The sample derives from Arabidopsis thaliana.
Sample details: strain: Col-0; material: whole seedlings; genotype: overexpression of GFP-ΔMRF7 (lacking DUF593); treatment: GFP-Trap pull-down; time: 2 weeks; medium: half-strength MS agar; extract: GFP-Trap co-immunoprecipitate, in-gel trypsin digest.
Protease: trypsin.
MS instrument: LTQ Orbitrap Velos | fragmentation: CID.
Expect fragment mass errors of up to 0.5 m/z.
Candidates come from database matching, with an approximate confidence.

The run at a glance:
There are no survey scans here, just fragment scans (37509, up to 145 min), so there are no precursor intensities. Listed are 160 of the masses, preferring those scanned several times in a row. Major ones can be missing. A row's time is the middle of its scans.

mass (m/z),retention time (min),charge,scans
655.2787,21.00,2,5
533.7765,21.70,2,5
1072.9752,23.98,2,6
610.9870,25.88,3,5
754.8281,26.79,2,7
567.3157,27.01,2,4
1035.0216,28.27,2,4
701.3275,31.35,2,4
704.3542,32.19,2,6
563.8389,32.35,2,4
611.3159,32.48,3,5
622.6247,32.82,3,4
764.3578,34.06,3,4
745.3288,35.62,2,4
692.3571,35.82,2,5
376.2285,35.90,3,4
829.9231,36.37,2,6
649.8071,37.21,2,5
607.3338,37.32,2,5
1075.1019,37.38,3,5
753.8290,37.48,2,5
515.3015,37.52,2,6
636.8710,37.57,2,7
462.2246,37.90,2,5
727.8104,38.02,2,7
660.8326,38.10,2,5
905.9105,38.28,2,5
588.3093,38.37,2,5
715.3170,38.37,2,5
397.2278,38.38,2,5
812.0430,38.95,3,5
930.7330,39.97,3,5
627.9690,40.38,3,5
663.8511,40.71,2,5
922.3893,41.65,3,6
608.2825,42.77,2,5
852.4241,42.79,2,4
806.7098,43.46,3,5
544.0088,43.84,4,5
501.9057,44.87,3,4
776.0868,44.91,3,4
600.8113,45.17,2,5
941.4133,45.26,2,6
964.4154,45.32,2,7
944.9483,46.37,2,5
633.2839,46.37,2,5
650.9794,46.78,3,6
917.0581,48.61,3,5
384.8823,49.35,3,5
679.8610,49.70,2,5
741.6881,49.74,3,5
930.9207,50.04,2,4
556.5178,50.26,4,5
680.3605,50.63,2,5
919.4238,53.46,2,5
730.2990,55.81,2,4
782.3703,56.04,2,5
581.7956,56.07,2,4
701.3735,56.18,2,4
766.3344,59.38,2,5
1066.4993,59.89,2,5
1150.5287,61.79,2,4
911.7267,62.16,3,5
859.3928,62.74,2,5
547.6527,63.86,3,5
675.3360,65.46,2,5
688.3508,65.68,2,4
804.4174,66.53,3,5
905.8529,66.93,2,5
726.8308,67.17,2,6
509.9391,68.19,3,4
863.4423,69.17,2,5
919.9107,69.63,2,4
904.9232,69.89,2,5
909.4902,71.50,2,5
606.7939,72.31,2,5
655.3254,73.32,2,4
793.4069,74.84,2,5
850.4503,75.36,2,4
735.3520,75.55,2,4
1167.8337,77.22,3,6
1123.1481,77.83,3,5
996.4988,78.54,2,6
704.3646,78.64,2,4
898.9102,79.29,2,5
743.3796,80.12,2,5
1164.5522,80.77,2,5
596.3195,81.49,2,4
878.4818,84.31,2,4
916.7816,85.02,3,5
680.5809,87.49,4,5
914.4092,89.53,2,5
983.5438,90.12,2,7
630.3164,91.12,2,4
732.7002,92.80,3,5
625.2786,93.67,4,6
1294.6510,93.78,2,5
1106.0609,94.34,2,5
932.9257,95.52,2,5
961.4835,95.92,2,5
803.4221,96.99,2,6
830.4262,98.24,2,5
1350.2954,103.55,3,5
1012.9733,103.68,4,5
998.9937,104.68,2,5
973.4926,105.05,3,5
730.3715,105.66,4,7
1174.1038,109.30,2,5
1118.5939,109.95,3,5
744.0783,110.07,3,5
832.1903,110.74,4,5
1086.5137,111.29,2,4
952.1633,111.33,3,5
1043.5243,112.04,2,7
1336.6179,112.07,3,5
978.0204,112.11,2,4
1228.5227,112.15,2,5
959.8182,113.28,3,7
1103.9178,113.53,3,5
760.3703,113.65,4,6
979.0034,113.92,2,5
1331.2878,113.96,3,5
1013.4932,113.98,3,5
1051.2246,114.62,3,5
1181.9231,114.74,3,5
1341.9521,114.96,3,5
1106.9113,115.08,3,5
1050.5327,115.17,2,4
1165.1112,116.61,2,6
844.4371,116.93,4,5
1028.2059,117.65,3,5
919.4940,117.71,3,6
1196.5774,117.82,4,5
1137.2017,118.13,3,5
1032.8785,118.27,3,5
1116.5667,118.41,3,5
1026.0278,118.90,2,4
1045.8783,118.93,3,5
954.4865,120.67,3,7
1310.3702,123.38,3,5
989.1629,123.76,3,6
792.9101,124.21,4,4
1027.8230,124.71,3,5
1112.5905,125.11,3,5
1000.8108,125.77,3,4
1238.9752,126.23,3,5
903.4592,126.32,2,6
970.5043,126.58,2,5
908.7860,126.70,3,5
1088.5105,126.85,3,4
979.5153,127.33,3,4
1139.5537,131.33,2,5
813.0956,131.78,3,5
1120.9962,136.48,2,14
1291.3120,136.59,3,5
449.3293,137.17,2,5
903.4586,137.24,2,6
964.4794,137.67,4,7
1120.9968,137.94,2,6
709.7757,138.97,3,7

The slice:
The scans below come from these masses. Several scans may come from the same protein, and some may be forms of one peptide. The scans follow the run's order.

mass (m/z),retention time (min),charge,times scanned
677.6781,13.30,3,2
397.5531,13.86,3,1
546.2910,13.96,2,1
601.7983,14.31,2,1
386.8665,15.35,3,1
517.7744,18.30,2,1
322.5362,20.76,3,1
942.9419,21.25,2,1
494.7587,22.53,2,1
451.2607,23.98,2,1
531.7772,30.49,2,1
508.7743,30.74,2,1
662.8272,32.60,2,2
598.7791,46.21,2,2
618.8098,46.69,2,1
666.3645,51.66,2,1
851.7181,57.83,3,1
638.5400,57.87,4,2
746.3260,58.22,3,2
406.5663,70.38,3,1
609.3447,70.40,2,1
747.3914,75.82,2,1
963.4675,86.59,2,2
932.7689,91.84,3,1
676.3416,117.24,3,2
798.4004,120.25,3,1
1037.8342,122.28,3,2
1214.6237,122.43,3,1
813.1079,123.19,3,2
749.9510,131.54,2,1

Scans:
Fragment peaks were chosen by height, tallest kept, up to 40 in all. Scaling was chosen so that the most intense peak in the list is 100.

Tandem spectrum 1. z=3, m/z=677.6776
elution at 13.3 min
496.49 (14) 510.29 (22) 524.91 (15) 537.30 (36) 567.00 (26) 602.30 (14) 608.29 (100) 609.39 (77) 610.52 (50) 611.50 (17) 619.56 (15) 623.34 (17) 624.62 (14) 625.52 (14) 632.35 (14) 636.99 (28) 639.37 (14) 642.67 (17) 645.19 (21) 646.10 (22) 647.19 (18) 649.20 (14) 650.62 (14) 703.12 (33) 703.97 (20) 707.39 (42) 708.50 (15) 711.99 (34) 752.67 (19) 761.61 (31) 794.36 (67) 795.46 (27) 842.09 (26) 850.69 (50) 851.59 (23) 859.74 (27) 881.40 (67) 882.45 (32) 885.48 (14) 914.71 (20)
Ion assignments: 608.29 = y6, 881.40 = y9, 794.36 = y8, 707.39 = y7, 537.30 = y5, 711.99 = y15 2+, 882.45 = y9 M+1, 761.61 = y16 2+, 795.46 = y8 M+1, 859.74 = y18 2+, 510.29 = b5, 708.50 = y7 M+1, 619.56 = b13 2+ or y13 2+
Assignment: GKQPVVANGNGQSSVASSSEK
ID confidence: firm, 99%
Protein: hypothetical protein (At2g21270, A0A5S9WZU6)

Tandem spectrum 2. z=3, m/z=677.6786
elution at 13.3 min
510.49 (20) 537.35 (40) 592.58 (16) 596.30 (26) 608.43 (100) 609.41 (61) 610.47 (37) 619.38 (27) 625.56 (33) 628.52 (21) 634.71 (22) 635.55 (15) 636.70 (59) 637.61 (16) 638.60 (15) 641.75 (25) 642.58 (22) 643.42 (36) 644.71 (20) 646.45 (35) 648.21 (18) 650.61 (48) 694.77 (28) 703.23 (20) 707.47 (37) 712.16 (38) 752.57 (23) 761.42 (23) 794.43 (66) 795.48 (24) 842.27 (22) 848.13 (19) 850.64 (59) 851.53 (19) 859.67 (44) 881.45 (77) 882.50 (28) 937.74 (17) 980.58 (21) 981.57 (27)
The same precursor as scan 1 and at about the same time. Shared peaks include that scan's b5, y5, y6, y7, y8, y9, y16 2+ and y18 2+.
Ion assignments: 608.43 = y6, 881.45 = y9, 794.43 = y8, 859.67 = y18 2+, 537.35 = y5, 712.16 = y15 2+ or b15 2+, 707.47 = y7, 882.50 = y9 M+1, 619.38 = y13 2+ or b13 2+, 795.48 = y8 M+1, 761.42 = y16 2+, 510.49 = b5
Assignment: GKQPVVANGNGQSSVASSSEK
ID confidence: firm, 99%
Protein: hypothetical protein (At2g21270, A0A5S9WZU6)

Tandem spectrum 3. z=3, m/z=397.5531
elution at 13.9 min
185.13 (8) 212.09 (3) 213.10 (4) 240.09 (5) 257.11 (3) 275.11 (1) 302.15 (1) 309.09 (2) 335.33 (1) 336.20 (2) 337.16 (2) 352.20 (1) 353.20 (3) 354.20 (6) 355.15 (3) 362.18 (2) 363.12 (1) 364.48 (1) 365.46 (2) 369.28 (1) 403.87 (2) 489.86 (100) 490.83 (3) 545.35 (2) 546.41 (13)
Ion assignments: 489.86 = y9 2+, 546.41 = y10 2+, 185.13 = a2, 354.20 = y6 2+, 213.10 = b2, 403.87 = y7 2+
Assignment: VIGDVSTESKR
ID confidence: good, 90%
Protein: Molybdopterin biosynthesis protein CNX1 (CNX1, Q39054)

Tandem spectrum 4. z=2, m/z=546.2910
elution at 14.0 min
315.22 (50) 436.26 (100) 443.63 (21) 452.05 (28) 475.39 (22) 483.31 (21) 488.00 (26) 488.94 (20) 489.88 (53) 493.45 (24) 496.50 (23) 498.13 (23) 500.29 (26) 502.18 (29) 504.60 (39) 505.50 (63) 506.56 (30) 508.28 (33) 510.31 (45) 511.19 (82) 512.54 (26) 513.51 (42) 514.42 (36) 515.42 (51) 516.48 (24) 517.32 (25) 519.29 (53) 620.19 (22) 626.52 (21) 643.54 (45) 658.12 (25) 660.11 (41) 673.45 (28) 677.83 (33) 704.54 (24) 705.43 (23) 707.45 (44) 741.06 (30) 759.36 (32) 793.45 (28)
Ion assignments: 489.88 = y9 2+, 519.29 = y4, 707.45 = y6, 502.18 = y4-NH3, 620.19 = y5
Assignment: IGDVSTESKR
ID confidence: fair, 80%
Alternatives: something unlisted - speculative, 20%
Protein: Molybdopterin biosynthesis protein CNX1 (CNX1, Q39054), if the peptide is right

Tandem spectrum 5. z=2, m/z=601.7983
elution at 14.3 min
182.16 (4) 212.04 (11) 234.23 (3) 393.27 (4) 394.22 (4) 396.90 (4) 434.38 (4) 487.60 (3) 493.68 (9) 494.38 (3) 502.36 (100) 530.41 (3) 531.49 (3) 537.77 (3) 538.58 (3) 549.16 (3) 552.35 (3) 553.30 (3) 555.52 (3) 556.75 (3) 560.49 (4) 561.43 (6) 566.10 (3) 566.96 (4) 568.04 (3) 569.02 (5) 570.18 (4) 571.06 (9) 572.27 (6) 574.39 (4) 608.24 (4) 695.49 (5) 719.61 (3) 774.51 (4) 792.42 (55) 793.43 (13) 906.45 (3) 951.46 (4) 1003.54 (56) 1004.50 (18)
Ion assignments: 502.36 = y9 2+, 1003.54 = y9, 792.42 = y7, 1004.50 = y9 M+1, 793.43 = y7 M+1, 493.68 = y9-H2O 2+ or y9-NH3 2+, 695.49 = y6, 393.27 = b4-H2O, 774.51 = y7-H2O, 396.90 = y7 2+, 182.16 = b2-H2O, 434.38 = y4, 951.46 = b9-H2O, 608.24 = y5, 234.23 = y2, 906.45 = y8, 537.77 = y10 2+
Assignment: QAPNPSC[+71.0371]TVSK
ID confidence: good, 90%
Protein: Peptidase A1 domain-containing protein (At3g54400, A0A384KZH7)

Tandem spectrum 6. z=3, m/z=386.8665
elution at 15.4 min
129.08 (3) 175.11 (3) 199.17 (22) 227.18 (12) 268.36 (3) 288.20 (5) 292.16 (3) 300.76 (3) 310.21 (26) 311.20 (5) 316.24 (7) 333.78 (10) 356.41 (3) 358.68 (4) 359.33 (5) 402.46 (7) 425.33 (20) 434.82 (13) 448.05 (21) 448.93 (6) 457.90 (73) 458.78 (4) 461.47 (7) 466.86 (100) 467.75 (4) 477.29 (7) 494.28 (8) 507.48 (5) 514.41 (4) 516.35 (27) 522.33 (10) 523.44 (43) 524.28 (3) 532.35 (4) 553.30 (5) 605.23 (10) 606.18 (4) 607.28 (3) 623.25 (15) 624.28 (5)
Ion assignments: 466.86 = y8 2+, 457.90 = y8-H2O 2+, 523.44 = y9 2+, 310.21 = y2, 199.17 = a2, 227.18 = b2, 522.33 = y4, 402.46 = y7 2+, 356.41 = b3, 292.16 = y2-H2O
Assignment: IIESGHPDYK
ID confidence: firm, 99%
Protein: NADPH-dependent oxidoreductase 2-alkenal reductase (AER, Q39172)

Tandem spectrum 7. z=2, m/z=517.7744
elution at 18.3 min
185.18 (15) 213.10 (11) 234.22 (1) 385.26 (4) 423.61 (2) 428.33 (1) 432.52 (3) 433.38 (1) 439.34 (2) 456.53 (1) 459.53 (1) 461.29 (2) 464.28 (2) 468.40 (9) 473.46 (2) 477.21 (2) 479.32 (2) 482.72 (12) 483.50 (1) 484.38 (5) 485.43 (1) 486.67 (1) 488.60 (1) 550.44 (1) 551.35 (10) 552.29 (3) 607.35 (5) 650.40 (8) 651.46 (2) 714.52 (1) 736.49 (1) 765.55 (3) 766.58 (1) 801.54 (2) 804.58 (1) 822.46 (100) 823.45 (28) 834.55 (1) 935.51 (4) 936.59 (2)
Ion assignments: 822.46 = y8, 823.45 = y8 M+1, 185.18 = a2, 213.10 = b2, 551.35 = y5, 468.40 = y9 2+, 650.40 = y6, 484.38 = b5, 935.51 = y9, 385.26 = b4, 765.55 = y7, 552.29 = y5 M+1, 651.46 = y6 M+1, 464.28 = y4, 936.59 = y9 M+1, 485.43 = b5 M+1, 234.22 = y2, 766.58 = y7 M+1
Assignment: VIGDVSTESK
ID confidence: firm, 99%
Protein: Molybdopterin biosynthesis protein CNX1 (CNX1, Q39054)

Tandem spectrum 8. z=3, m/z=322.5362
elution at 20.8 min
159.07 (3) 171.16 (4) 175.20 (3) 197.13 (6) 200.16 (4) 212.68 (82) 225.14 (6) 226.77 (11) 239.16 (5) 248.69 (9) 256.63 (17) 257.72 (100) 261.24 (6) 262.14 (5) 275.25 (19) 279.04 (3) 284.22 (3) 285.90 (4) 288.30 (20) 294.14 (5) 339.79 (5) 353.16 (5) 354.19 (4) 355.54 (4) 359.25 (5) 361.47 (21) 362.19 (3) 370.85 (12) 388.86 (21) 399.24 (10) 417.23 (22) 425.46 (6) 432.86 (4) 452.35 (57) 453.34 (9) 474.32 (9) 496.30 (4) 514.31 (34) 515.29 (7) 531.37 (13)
Ion assignments: 257.72 = y4 2+, 452.35 = b4, 514.31 = y4, 417.23 = y3, 288.30 = y2, 275.25 = b5 2+, 531.37 = b5-H2O, 226.77 = b4 2+, 399.24 = y3-H2O, 248.69 = y4-H2O 2+, 453.34 = b4 M+1, 515.29 = y4 M+1, 339.79 = b6 2+, 353.16 = b3, 175.20 = y1
Assignment: VRPVPEIR
ID confidence: firm, 99%
Protein: Large ribosomal subunit protein bL19cz (At4g17560, Q8W463)

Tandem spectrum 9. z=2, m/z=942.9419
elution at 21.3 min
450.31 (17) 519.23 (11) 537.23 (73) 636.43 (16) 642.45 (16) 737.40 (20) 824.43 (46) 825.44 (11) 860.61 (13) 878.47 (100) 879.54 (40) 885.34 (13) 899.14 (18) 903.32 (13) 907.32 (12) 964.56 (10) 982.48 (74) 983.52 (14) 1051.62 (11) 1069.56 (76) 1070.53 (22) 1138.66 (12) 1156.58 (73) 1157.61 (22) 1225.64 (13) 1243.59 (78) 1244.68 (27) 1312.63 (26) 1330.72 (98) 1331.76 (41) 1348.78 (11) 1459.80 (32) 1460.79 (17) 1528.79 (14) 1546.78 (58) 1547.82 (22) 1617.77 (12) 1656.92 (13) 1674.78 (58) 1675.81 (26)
Ion assignments: 1330.72 = y14, 1243.59 = y13, 1069.56 = y11, 982.48 = y10, 1156.58 = y12, 537.23 = y5, 1674.78 = y18, 1546.78 = y16, 824.43 = y8, 1331.76 = y14 M+1, 1459.80 = y15, 1244.68 = y13 M+1, 1312.63 = y14-H2O, 1675.81 = y18 M+1, 1070.53 = y11 M+1, 1157.61 = y12 M+1, 1547.82 = y16 M+1, 737.40 = y7, 1460.79 = y15 M+1, 450.31 = y4, 642.45 = b7, 636.43 = y6, 1528.79 = y16-H2O, 983.52 = y10 M+1, 903.32 = b10, 1225.64 = y13-H2O, 1138.66 = y12-H2O, 1617.77 = y17, 1348.78 = b15, 519.23 = y5-H2O, 1051.62 = y11-H2O, 825.44 = y8 M+1, 964.56 = y10-H2O
Assignment: PIGASESSSSGTSTVSSTDK
ID confidence: firm, 99%
Protein: Iron-sulfur cluster assembly SufBD family protein ABCI8, chloroplastic (ABCI8, Q9ZS97)

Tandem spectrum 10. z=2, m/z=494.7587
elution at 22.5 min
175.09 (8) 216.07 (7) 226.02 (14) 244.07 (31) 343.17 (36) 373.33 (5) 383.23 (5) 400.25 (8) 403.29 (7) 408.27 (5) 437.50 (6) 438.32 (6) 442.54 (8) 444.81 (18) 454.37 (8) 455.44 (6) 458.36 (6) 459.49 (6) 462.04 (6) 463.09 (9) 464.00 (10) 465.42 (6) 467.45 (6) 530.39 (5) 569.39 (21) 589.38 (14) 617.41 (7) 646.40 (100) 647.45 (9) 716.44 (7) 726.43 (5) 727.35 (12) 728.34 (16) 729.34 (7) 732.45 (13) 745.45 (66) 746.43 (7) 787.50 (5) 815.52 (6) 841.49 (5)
Ion assignments: 646.40 = y6, 745.45 = y7, 343.17 = b3, 244.07 = b2, 569.39 = b6-NH3, 728.34 = y7-NH3, 226.02 = b2-H2O, 589.38 = y5, 727.35 = y7-H2O, 647.45 = y6 M+1, 400.25 = b4, 175.09 = y1, 403.29 = y3, 216.07 = a2, 729.34 = y7-NH3 M+1, 746.43 = y7 M+1, 383.23 = b4-NH3, 373.33 = y7 2+
Assignment: NEVGVSVER
ID confidence: firm, 99%
Protein: Alanine--tRNA ligase, chloroplastic/mitochondrial (EMB86, Q9FFC7)

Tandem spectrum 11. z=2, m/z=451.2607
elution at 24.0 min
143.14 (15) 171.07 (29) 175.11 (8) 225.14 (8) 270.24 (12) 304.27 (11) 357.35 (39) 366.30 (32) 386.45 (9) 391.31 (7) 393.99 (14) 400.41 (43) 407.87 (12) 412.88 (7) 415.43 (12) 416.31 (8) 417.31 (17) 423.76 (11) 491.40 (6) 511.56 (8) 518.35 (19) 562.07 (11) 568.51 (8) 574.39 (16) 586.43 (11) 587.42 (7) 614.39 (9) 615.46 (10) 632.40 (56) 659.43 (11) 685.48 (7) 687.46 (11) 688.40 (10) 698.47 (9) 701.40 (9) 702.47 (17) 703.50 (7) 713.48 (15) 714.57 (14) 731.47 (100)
Ion assignments: 731.47 = y6, 632.40 = y5, 357.35 = y6-H2O 2+, 366.30 = y6 2+ or b4-H2O, 171.07 = b2, 518.35 = y4, 417.31 = y3, 713.48 = y6-H2O, 143.14 = a2, 270.24 = b3, 304.27 = y2, 614.39 = y5-H2O, 175.11 = y1
Assignment: AVVNTLER
ID confidence: firm, 99%
Protein: Glycine--tRNA ligase, mitochondrial 1 (At1g29880, O23627)

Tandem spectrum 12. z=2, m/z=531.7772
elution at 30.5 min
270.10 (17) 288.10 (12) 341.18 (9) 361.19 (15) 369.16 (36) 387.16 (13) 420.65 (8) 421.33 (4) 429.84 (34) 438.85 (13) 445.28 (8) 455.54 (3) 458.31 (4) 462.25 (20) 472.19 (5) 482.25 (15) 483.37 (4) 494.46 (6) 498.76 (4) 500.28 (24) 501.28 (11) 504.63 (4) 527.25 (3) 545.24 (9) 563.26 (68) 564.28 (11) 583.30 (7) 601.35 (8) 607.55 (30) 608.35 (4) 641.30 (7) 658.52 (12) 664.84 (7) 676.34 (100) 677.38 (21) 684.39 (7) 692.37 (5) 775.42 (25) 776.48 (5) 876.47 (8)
Ion assignments: 676.34 = y6, 563.26 = y5, 369.16 = b4-H2O, 429.84 = y8-H2O 2+, 775.42 = y7, 500.28 = b5, 677.38 = y6 M+1, 462.25 = y4, 270.10 = b3-H2O, 361.19 = y3, 482.25 = b5-H2O, 438.85 = y8 2+, 387.16 = b4, 288.10 = b3, 564.28 = y5 M+1, 501.28 = b5 M+1, 545.24 = y5-H2O, 601.35 = b6, 876.47 = y8, 445.28 = y4-NH3, 583.30 = b6-H2O, 684.39 = b7-H2O, 776.48 = y7 M+1, 472.19 = a5, 483.37 = b5-H2O M+1
Assignment: DATVLTTGER
ID confidence: firm, 99%
Protein: Molybdopterin biosynthesis protein CNX1 (CNX1, Q39054)

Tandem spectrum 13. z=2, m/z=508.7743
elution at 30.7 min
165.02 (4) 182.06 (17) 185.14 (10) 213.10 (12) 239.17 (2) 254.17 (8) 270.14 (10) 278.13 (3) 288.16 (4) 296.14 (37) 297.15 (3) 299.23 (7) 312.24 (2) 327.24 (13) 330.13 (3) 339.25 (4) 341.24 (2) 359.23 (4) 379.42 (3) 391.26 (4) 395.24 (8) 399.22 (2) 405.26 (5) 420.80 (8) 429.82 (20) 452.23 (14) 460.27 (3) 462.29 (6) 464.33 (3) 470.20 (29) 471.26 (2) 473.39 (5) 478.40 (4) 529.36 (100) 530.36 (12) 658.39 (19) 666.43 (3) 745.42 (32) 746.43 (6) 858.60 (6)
Ion assignments: 529.36 = y5, 745.42 = y7, 470.20 = b5-H2O, 429.82 = y8 2+, 658.39 = y6, 530.36 = y5 M+1, 270.14 = y2-H2O, 254.17 = b3-H2O, 746.43 = y7 M+1, 858.60 = y8, 473.39 = y9 2+, 288.16 = y2, 359.23 = b4, 460.27 = a5, 471.26 = b5-H2O M+1, 341.24 = b4-H2O
Assignment: ASLSEPGSIR
ID confidence: firm, 99%
Protein: Molybdopterin biosynthesis protein CNX1 (CNX1, Q39054)

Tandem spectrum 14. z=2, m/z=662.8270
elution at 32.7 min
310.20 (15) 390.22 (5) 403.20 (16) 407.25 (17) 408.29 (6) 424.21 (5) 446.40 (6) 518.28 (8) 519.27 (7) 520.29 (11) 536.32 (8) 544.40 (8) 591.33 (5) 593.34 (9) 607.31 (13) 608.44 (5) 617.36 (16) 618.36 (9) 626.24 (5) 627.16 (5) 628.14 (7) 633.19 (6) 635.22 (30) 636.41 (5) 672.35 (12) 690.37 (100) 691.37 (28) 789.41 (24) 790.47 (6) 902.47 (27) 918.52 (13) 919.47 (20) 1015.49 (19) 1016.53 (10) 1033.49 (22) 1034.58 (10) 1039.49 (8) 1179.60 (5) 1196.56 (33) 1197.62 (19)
Ion assignments: 690.37 = y6, 1196.56 = y10, 635.22 = b5, 691.37 = y6 M+1, 789.41 = y7 or b7, 1033.49 = y9, 1197.62 = y10 M+1, 1015.49 = b9, 407.25 = b3, 617.36 = b5-H2O, 310.20 = y2, 607.31 = a5, 918.52 = y8, 672.35 = y6-H2O, 1016.53 = b9 M+1, 1034.58 = y9 M+1, 593.34 = y5, 536.32 = y4 or b4, 518.28 = b4-H2O or y4-H2O, 408.29 = b3 M+1, 390.22 = b3-NH3, 1179.60 = y10-NH3, 636.41 = b5 M+1
Assignment: KYDEVPGPEYK
ID confidence: firm, 99%
Protein: Molybdopterin biosynthesis protein CNX1 (CNX1, Q39054)

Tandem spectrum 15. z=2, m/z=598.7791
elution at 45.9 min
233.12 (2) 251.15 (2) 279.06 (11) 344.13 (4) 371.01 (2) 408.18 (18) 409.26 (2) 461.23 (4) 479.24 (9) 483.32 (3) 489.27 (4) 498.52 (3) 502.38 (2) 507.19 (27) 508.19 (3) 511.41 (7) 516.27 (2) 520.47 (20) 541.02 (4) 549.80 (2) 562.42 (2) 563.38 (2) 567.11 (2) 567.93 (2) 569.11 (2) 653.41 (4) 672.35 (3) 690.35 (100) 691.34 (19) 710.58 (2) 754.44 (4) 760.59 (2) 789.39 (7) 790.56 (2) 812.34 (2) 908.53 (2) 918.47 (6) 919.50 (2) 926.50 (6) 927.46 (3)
Compared with scan 14, this peptide measures about 128.10 Da lighter. The peaks in common include that scan's y6 and y8. Shifted by that mass: that scan's b3 to 279.06 (b2 here), b5 to 507.19 (b4 here).
Ion assignments: 690.35 = y6, 507.19 = b4, 691.34 = y6 M+1, 408.18 = b3, 279.06 = b2, 479.24 = a4, 789.39 = y7, 918.47 = y8, 489.27 = b4-H2O, 508.19 = b4 M+1, 672.35 = y6-H2O, 919.50 = y8 M+1, 790.56 = y7 M+1, 409.26 = b3 M+1, 251.15 = a2
Assignment: YDEVPGPEYK
ID confidence: good, 90%
Protein: Molybdopterin biosynthesis protein CNX1 (CNX1, Q39054)

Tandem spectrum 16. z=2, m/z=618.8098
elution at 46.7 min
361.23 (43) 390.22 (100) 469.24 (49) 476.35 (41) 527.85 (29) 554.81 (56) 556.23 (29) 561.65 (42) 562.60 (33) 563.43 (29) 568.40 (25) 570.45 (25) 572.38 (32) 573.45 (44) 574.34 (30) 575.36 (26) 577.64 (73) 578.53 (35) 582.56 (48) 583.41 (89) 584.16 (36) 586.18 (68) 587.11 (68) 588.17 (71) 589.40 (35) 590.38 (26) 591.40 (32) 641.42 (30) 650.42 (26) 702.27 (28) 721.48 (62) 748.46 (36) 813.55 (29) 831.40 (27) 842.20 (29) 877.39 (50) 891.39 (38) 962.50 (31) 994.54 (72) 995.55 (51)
Ion assignments: 721.48 = y7, 361.23 = y7 2+, 561.65 = y11 2+, 891.39 = y9, 962.50 = y10, 842.20 = b9, 650.42 = y6
Assignment: NC[+57.0215]AGIAAIATM[+15.9949]K
ID confidence: fair, 70%
Alternatives: something unlisted - speculative, 30%
Protein: Homoserine kinase (HSK, Q8L7R2), if the peptide is right

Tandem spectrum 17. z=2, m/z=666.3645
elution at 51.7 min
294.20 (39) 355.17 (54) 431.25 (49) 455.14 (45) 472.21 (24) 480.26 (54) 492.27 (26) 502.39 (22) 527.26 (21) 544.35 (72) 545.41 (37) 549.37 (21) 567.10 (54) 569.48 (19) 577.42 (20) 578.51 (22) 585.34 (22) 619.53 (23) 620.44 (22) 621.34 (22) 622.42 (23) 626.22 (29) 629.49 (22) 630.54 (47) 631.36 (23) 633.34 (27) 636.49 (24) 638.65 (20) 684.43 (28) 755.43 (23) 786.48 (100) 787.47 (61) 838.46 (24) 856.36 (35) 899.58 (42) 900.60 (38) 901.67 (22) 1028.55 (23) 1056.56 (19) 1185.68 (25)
Ion assignments: 431.25 = y8 2+, 455.14 = b4-NH3, 856.36 = b8, 684.43 = b6, 1185.68 = b11, 472.21 = b4, 838.46 = b8-H2O, 755.43 = b7, 1028.55 = a10, 585.34 = b5, 577.42 = y5, 1056.56 = b10
Assignment: AREDLVATLSEK
ID confidence: firm, 99%
Protein: Alanine--tRNA ligase, chloroplastic/mitochondrial (EMB86, Q9FFC7)

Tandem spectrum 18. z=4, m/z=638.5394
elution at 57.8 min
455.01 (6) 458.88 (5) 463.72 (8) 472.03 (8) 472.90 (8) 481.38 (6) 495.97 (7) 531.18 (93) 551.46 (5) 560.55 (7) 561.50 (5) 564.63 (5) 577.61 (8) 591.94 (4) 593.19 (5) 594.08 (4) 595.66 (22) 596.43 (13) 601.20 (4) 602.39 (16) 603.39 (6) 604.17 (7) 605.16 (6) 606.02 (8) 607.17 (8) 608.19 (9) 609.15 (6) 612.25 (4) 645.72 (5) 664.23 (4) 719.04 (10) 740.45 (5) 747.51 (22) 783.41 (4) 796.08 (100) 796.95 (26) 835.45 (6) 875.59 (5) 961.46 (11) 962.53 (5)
Ion assignments: 796.08 = y15 2+, 531.18 = y15 3+, 747.51 = y14 2+, 595.66 = y11 2+, 961.46 = b9, 719.04 = y13 2+, 608.19 = y5, 962.53 = b9 M+1
Assignment: WKDNDGSGTPGFVAESTGHQMSSR
ID confidence: good, 90%
Protein: Molybdopterin biosynthesis protein CNX1 (CNX1, Q39054)

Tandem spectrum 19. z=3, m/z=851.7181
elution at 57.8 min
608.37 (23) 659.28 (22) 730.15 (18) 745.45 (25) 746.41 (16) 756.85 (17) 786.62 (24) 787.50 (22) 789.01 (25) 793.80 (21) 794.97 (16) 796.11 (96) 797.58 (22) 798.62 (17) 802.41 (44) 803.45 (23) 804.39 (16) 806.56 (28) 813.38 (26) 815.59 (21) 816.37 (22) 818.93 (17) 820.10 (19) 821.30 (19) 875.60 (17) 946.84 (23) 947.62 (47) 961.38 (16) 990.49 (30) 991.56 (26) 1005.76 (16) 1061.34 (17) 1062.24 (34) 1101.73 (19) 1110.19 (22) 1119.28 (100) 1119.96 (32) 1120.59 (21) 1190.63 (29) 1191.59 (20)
Ion assignments: 1119.28 = y22 2+, 796.11 = y15 2+, 802.41 = y7, 990.49 = y9, 1190.63 = y11, 745.45 = y6, 608.37 = y5, 659.28 = b5, 1191.59 = y11 M+1, 875.60 = b17 2+
Assignment: WKDNDGSGTPGFVAESTGHQMSSR at M+2
ID confidence: good, 85%
Alternatives: something unlisted - speculative, 15%
Protein: Molybdopterin biosynthesis protein CNX1 (CNX1, Q39054)

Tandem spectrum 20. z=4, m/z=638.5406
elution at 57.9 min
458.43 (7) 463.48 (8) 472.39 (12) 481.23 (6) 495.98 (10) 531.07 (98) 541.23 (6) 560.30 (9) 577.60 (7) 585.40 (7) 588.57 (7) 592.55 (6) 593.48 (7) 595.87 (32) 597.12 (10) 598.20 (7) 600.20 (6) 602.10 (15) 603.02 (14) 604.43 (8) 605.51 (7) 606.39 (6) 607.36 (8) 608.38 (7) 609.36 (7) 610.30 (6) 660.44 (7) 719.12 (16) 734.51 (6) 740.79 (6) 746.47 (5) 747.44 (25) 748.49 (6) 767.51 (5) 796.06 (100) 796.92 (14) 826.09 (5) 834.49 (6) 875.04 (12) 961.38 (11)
The same precursor as scan 18 and at about the same time. Shared peaks include scan 18's b9, y11 2+, y13 2+, y14 2+, y15 2+ and y15 3+.
Ion assignments: 796.06 = y15 2+, 531.07 = y15 3+, 595.87 = y11 2+, 747.44 = y14 2+, 719.12 = y13 2+, 875.04 = y17 2+, 961.38 = b9, 495.98 = y9 2+, 560.30 = y10 2+
Assignment: WKDNDGSGTPGFVAESTGHQMSSR
ID confidence: good, 90%
Protein: Molybdopterin biosynthesis protein CNX1 (CNX1, Q39054)

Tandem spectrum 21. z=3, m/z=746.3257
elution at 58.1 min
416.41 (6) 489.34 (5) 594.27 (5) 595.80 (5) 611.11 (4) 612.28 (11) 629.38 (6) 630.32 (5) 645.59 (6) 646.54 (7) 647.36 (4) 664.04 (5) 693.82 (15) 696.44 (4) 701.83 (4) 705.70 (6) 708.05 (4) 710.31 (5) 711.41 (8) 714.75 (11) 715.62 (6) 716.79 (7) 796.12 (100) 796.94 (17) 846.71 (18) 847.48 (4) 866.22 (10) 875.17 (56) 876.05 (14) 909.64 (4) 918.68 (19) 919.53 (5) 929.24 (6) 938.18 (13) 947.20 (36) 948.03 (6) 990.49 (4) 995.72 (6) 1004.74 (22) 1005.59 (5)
Against scan 20, the neutral mass is about 314.18 Da lighter. The peaks in common include scan 20's y11 2+, y15 2+ and y17 2+.
Ion assignments: 796.12 = y15 2+, 875.17 = y17 2+, 947.20 = y19 2+, 1004.74 = y20 2+, 918.68 = y18 2+, 846.71 = y16 2+, 938.18 = y19-H2O 2+, 866.22 = y17-H2O 2+ or y17-NH3 2+, 645.59 = y12 2+, 489.34 = b5, 595.80 = y11 2+, 990.49 = y9
Assignment: DNDGSGTPGFVAESTGHQMSSR
ID confidence: good, 90%
Protein: Molybdopterin biosynthesis protein CNX1 (CNX1, Q39054)

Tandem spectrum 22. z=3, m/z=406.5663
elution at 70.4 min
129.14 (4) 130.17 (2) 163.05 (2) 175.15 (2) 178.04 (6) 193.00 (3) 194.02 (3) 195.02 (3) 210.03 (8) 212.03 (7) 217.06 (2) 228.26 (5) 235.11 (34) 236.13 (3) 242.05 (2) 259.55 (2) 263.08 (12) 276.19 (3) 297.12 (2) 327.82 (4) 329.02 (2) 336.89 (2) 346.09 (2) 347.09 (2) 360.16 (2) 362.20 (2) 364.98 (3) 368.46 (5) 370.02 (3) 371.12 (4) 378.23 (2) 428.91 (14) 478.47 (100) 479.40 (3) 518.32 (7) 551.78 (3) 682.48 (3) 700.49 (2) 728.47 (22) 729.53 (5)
Ion assignments: 478.47 = y8 2+, 235.11 = a2, 728.47 = y6, 428.91 = y7 2+, 263.08 = b2, 518.32 = y4, 729.53 = y6 M+1, 129.14 = y1-H2O, 364.98 = y6 2+, 276.19 = y2, 362.20 = b3, 700.49 = b6
Assignment: DFVKPLLEEK
ID confidence: firm, 99%
Protein: Molybdopterin biosynthesis protein CNX1 (CNX1, Q39054)

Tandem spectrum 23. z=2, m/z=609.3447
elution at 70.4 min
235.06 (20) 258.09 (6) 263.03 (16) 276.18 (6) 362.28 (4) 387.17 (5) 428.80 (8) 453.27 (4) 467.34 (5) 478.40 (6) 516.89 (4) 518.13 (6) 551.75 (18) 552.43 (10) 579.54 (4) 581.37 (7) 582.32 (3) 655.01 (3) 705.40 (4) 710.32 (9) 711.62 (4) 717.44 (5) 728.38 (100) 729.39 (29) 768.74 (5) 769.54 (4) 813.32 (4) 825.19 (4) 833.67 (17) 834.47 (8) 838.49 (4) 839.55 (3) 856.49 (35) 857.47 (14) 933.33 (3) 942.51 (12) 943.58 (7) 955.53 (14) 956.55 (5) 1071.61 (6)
The same neutral mass as scan 22, in a different charge state and at about the same time. The peaks in common include scan 22's b2, b3, y2, y4, y6, y7 2+ and y8 2+.
Ion assignments: 728.38 = y6, 856.49 = y7, 729.39 = y6 M+1, 235.06 = a2, 551.75 = y9 2+, 263.03 = b2, 857.47 = y7 M+1, 955.53 = y8, 942.51 = b8, 710.32 = y6-H2O, 428.80 = y7 2+, 943.58 = b8 M+1, 258.09 = y2-H2O, 478.40 = y8 2+, 276.18 = y2, 518.13 = y4, 1071.61 = b9, 956.55 = y8 M+1, 387.17 = y3-H2O, 813.32 = b7, 362.28 = b3, 838.49 = y7-H2O
Assignment: DFVKPLLEEK
ID confidence: firm, 99%
Protein: Molybdopterin biosynthesis protein CNX1 (CNX1, Q39054)

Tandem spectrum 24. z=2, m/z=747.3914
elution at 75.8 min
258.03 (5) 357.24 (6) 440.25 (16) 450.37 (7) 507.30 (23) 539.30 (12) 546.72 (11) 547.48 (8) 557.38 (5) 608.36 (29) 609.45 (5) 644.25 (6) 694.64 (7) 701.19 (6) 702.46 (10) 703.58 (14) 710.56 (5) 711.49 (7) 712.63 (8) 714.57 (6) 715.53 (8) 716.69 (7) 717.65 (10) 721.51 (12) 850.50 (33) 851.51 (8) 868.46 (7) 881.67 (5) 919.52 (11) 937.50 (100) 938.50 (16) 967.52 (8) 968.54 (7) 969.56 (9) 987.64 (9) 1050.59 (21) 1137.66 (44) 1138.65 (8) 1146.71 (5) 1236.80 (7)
Ion assignments: 937.50 = y9, 1137.66 = y11, 850.50 = y8, 608.36 = y6, 507.30 = y5, 1050.59 = y10, 938.50 = y9 M+1, 539.30 = b6-H2O, 721.51 = y7, 919.52 = y9-H2O, 969.56 = b10-H2O, 987.64 = b10, 1138.65 = y11 M+1, 851.51 = y8 M+1, 1236.80 = y12, 868.46 = b9-H2O, 450.37 = y4, 357.24 = b4, 644.25 = b7, 258.03 = b3, 609.45 = y6 M+1, 557.38 = b6
Assignment: AGEVSISEITGTTTK
ID confidence: firm, 99%
Protein: Homoserine kinase (HSK, Q8L7R2)

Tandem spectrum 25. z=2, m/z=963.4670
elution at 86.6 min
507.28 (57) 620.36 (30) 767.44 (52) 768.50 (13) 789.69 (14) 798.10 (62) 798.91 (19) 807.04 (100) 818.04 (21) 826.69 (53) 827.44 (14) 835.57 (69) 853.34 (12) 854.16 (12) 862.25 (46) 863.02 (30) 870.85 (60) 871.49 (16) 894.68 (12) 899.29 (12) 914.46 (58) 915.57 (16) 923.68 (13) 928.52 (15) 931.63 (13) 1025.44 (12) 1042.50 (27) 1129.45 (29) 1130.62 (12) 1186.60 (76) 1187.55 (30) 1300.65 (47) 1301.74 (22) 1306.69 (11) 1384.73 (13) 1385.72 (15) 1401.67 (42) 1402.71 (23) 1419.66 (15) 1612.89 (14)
Ion assignments: no ion series assigned
Assignment: unassigned

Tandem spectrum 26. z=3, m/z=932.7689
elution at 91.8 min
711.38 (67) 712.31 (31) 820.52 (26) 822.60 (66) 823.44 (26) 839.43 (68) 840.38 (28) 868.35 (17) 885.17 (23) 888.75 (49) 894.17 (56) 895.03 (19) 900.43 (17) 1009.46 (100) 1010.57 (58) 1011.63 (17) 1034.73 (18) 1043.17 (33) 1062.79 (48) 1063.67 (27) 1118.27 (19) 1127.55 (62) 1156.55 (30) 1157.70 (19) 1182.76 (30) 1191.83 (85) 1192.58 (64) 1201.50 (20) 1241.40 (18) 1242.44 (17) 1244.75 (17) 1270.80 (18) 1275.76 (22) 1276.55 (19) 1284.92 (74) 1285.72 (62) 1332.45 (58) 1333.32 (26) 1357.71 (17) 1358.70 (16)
Ion assignments: 1009.46 = y9, 1191.83 = y21 2+, 1284.92 = y23 2+, 839.43 = y7, 711.38 = y6, 1127.55 = y20 2+, 1010.57 = y9 M+1, 894.17 = b16 2+, 1062.79 = y19 2+, 712.31 = y6 M+1, 1156.55 = y10, 840.38 = y7 M+1, 1201.50 = b22 2+, 1157.70 = y10 M+1, 1241.40 = y22 2+, 1270.80 = y11, 1034.73 = y18 2+ or b19-H2O 2+, 1357.71 = y12, 1358.70 = y12 M+1
Assignment: INSVEEGINHC[+57.0215]N[+0.9840]ASNFGLQGC[+57.0215]VFTK
ID confidence: tentative, 45%
Alternatives: INSVEEGIN[+0.9840]HC[+57.0215]NASNFGLQGC[+57.0215]VFTK - speculative, 35%; INSVEEGINHC[+57.0215]NASN[+0.9840]FGLQGC[+57.0215]VFTK - speculative, 10%
Same sequence; the site is what is uncertain.
Protein: NADP-dependent glyceraldehyde-3-phosphate dehydrogenase (ALDH11A3, Q1WIQ6)

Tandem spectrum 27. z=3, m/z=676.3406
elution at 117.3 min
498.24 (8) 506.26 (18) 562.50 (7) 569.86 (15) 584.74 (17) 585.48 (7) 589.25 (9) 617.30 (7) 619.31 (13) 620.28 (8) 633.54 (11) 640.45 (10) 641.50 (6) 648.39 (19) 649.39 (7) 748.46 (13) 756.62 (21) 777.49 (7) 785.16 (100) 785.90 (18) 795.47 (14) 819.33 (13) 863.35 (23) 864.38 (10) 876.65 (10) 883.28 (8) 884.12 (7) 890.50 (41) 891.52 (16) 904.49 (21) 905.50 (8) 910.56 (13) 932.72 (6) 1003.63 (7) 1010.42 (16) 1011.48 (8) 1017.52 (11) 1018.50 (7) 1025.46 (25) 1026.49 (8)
Ion assignments: 785.16 = y13 2+, 863.35 = y7, 904.49 = b8, 506.26 = y4, 1010.42 = y8, 748.46 = y6, 619.31 = y5, 1017.52 = b9, 640.45 = b11 2+, 864.38 = y7 M+1, 876.65 = b15 2+, 1011.48 = y8 M+1, 905.50 = b8 M+1, 1018.50 = b9 M+1, 562.50 = y9 2+
Assignment: ISKEEFGLIFDELDDTR
ID confidence: firm, 99%
Protein: Two pore calcium channel protein 1 (TPC1, Q94KI8)

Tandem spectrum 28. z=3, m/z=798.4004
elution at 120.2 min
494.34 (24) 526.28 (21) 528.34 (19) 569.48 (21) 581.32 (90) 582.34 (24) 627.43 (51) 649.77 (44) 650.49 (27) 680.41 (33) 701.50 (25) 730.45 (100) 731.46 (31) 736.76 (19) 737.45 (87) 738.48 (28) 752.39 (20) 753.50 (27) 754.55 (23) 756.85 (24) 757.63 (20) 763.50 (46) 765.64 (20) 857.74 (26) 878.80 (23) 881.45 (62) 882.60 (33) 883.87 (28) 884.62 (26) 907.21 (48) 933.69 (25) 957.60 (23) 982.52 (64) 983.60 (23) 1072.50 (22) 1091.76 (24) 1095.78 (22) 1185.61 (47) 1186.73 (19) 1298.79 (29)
Ion assignments: 581.32 = y5, 737.45 = y7, 982.52 = y10, 881.45 = y9, 627.43 = b6, 907.21 = b19 2+, 1185.61 = b12, 649.77 = b13 2+, 680.41 = y6, 882.60 = y9 M+1, 1298.79 = b13, 883.87 = y18 2+, 738.48 = y7 M+1, 857.74 = b18 2+, 933.69 = y19 2+, 494.34 = y4, 582.34 = y5 M+1, 957.60 = b10, 983.60 = y10 M+1, 1072.50 = b11, 1186.73 = b12 M+1, 528.34 = b5
Assignment: VLDEAVSSGVDIILTSGGVSM[+15.9949]GDR
ID confidence: firm, 99%
Protein: Molybdopterin biosynthesis protein CNX1 (CNX1, Q39054)

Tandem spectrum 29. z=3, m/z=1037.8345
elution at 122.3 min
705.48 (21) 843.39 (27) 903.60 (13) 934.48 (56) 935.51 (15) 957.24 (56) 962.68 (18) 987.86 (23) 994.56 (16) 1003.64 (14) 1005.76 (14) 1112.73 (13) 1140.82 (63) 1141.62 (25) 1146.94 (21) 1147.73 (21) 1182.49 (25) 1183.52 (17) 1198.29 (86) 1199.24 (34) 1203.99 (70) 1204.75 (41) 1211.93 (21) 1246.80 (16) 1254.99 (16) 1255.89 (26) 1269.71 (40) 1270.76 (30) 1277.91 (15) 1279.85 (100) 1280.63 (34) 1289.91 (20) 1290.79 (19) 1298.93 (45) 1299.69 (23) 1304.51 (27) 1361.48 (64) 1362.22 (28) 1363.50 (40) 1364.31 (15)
Ion assignments: 1203.99 = b23 2+ or y23 2+, 934.48 = y10, 1363.50 = y26 2+, 1269.71 = y13, 1270.76 = y13 M+1, 1182.49 = y12, 705.48 = y7, 1146.94 = b22 2+ or y22 2+, 962.68 = y19 2+, 1183.52 = y12 M+1, 1254.99 = b24 2+, 935.51 = y10 M+1
Assignment: GSEIGDFLTMHPAVNC[+57.0215]ISFTGGDTGISISK
ID confidence: good, 90%
Protein: NADP-dependent glyceraldehyde-3-phosphate dehydrogenase (ALDH11A3, Q1WIQ6)

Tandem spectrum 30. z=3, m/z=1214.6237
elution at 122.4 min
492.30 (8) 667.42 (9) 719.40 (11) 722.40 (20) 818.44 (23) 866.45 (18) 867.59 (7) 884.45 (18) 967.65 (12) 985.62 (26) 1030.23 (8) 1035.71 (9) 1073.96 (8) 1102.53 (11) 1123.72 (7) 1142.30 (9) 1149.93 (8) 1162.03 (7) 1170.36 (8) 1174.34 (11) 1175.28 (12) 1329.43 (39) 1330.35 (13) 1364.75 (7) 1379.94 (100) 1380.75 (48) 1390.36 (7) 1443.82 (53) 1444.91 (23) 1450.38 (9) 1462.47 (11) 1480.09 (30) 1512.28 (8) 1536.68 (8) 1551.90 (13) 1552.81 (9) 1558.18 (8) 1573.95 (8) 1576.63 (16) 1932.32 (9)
Ion assignments: 1379.94 = y28 2+, 1443.82 = y14, 1329.43 = y27 2+, 1480.09 = y30 2+, 985.62 = b11 or y20 2+, 1444.91 = y14 M+1, 818.44 = y7, 722.40 = y14 2+, 884.45 = b10, 866.45 = b10-H2O, 967.65 = b11-H2O, 1174.34 = y11, 1462.47 = b32 2+, 719.40 = y6, 667.42 = b8-NH3, 1558.18 = y32 2+, 1573.95 = b17, 492.30 = y4, 867.59 = b10-H2O M+1
Assignment: AGNDGLGVTVTPGTVAYVTTGGPIPDGADAVVQVEDTK
ID confidence: good, 90%
Protein: Molybdopterin biosynthesis protein CNX1 (CNX1, Q39054)

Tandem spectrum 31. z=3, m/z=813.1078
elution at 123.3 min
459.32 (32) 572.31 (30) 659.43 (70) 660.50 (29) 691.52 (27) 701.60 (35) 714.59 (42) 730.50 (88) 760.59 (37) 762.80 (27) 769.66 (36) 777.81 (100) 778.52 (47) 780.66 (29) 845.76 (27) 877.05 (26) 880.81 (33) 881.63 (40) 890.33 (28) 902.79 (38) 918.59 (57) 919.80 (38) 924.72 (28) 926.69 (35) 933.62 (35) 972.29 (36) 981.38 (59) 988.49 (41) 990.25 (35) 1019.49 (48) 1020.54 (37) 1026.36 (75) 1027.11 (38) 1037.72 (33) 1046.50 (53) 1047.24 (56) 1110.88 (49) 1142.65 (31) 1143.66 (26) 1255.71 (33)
Ion assignments: 730.50 = y7, 659.43 = y6, 918.59 = y9, 1046.50 = b19 2+, 1110.88 = b20 2+, 1019.49 = y10, 1020.54 = y10 M+1, 760.59 = b13 2+, 769.66 = y14 2+, 990.25 = b18 2+, 926.69 = y16 2+, 933.62 = b17 2+, 1255.71 = b11, 459.32 = y4, 1142.65 = b10, 660.50 = y6 M+1, 890.33 = b16 2+, 924.72 = b17-H2O 2+, 845.76 = b15-H2O 2+, 1143.66 = b10 M+1
Assignment: SDLVNGKWELIYTTSASILQAK
ID confidence: firm, 99%
Protein: Probable plastid-lipid-associated protein 4, chloroplastic (PAP4, Q9LU85)

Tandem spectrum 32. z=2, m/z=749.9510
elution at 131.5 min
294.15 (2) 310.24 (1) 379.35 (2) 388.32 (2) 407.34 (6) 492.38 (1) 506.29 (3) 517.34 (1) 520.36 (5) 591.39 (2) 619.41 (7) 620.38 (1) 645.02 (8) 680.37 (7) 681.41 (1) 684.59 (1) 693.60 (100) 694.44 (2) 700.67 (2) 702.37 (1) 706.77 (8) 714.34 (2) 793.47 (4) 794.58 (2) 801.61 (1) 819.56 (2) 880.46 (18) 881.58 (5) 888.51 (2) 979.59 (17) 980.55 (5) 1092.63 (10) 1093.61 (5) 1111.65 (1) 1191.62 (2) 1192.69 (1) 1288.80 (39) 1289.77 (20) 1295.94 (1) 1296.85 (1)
Ion assignments: 693.60 = y13 2+, 1288.80 = y12, 1289.77 = y12 M+1, 880.46 = y8, 979.59 = y9, 1092.63 = y10, 645.02 = y12 2+, 680.37 = y6, 619.41 = b6, 407.34 = b4, 980.55 = y9 M+1, 520.36 = b5, 881.58 = y8 M+1, 793.47 = y7, 1191.62 = y11, 379.35 = a4, 819.56 = b8, 794.58 = y7 M+1, 388.32 = y4, 620.38 = b6 M+1, 1192.69 = y11 M+1, 681.41 = y6 M+1, 517.34 = y5, 1111.65 = b10
Assignment: LPPVIVSLYEALGK
ID confidence: firm, 99%
Protein: Molybdopterin biosynthesis protein CNX1 (CNX1, Q39054)

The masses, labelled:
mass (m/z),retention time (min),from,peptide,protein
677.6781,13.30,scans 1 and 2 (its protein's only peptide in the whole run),GKQPVVANGNGQSSVASSSEK,hypothetical protein (A0A5S9WZU6) (rests on one peptide)
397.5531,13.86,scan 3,VIGDVSTESKR,CNX1
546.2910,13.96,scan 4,IGDVSTESKR (uncertain),"CNX1, if the peptide is right"
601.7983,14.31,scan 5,QAPNPSC[+71.0371]TVSK,Peptidase A1 domain-containing protein (A0A384KZH7)
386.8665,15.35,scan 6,IIESGHPDYK,AER
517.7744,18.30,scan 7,VIGDVSTESK,CNX1
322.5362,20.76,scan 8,VRPVPEIR,At4g17560
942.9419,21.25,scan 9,PIGASESSSSGTSTVSSTDK,ABCI8
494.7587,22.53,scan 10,NEVGVSVER,EMB86
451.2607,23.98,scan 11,AVVNTLER,At1g29880
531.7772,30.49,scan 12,DATVLTTGER,CNX1
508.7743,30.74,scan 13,ASLSEPGSIR,CNX1
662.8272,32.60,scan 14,KYDEVPGPEYK,CNX1
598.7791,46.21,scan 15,YDEVPGPEYK,CNX1
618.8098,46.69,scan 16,NC[+57.0215]AGIAAIATM[+15.9949]K (uncertain),"HSK, if the peptide is right"
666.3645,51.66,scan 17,AREDLVATLSEK,EMB86
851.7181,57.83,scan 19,WKDNDGSGTPGFVAESTGHQMSSR at M+2,CNX1
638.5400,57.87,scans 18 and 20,WKDNDGSGTPGFVAESTGHQMSSR,CNX1
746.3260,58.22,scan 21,DNDGSGTPGFVAESTGHQMSSR,CNX1
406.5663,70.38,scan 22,DFVKPLLEEK,CNX1
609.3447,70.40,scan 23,DFVKPLLEEK,CNX1
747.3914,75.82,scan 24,AGEVSISEITGTTTK,HSK
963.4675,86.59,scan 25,no label,-
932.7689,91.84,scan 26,INSVEEGINHC[+57.0215]N[+0.9840]ASNFGLQGC[+57.0215]VFTK (site uncertain),ALDH11A3
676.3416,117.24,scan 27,ISKEEFGLIFDELDDTR,TPC1
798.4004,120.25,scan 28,VLDEAVSSGVDIILTSGGVSM[+15.9949]GDR,CNX1
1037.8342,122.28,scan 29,GSEIGDFLTMHPAVNC[+57.0215]ISFTGGDTGISISK,ALDH11A3
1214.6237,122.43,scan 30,AGNDGLGVTVTPGTVAYVTTGGPIPDGADAVVQVEDTK,CNX1
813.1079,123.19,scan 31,SDLVNGKWELIYTTSASILQAK,PAP4
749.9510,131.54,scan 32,LPPVIVSLYEALGK,CNX1

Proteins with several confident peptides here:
- Scans 3, 7, 12, 13, 14, 15, 18, 19, 20, 21, 22, 23, 28, 30 and 32: 12 peptides of Molybdopterin biosynthesis protein CNX1 (CNX1, Q39054). These scans cover residues 33-46, 88-136, 159-168, 250-283, 379-402, 445-454 and 458-468 of its 670 residues. Scan 4 may belong here too.
- Scans 10 and 17: 2 peptides of Alanine--tRNA ligase, chloroplastic/mitochondrial (EMB86, Q9FFC7). These scans cover residues 213-221 and 965-976 of its 978 residues.
- Scans 26 and 29: 2 peptides of NADP-dependent glyceraldehyde-3-phosphate dehydrogenase (ALDH11A3, Q1WIQ6). These scans cover residues 225-254 and 402-426 of its 496 residues.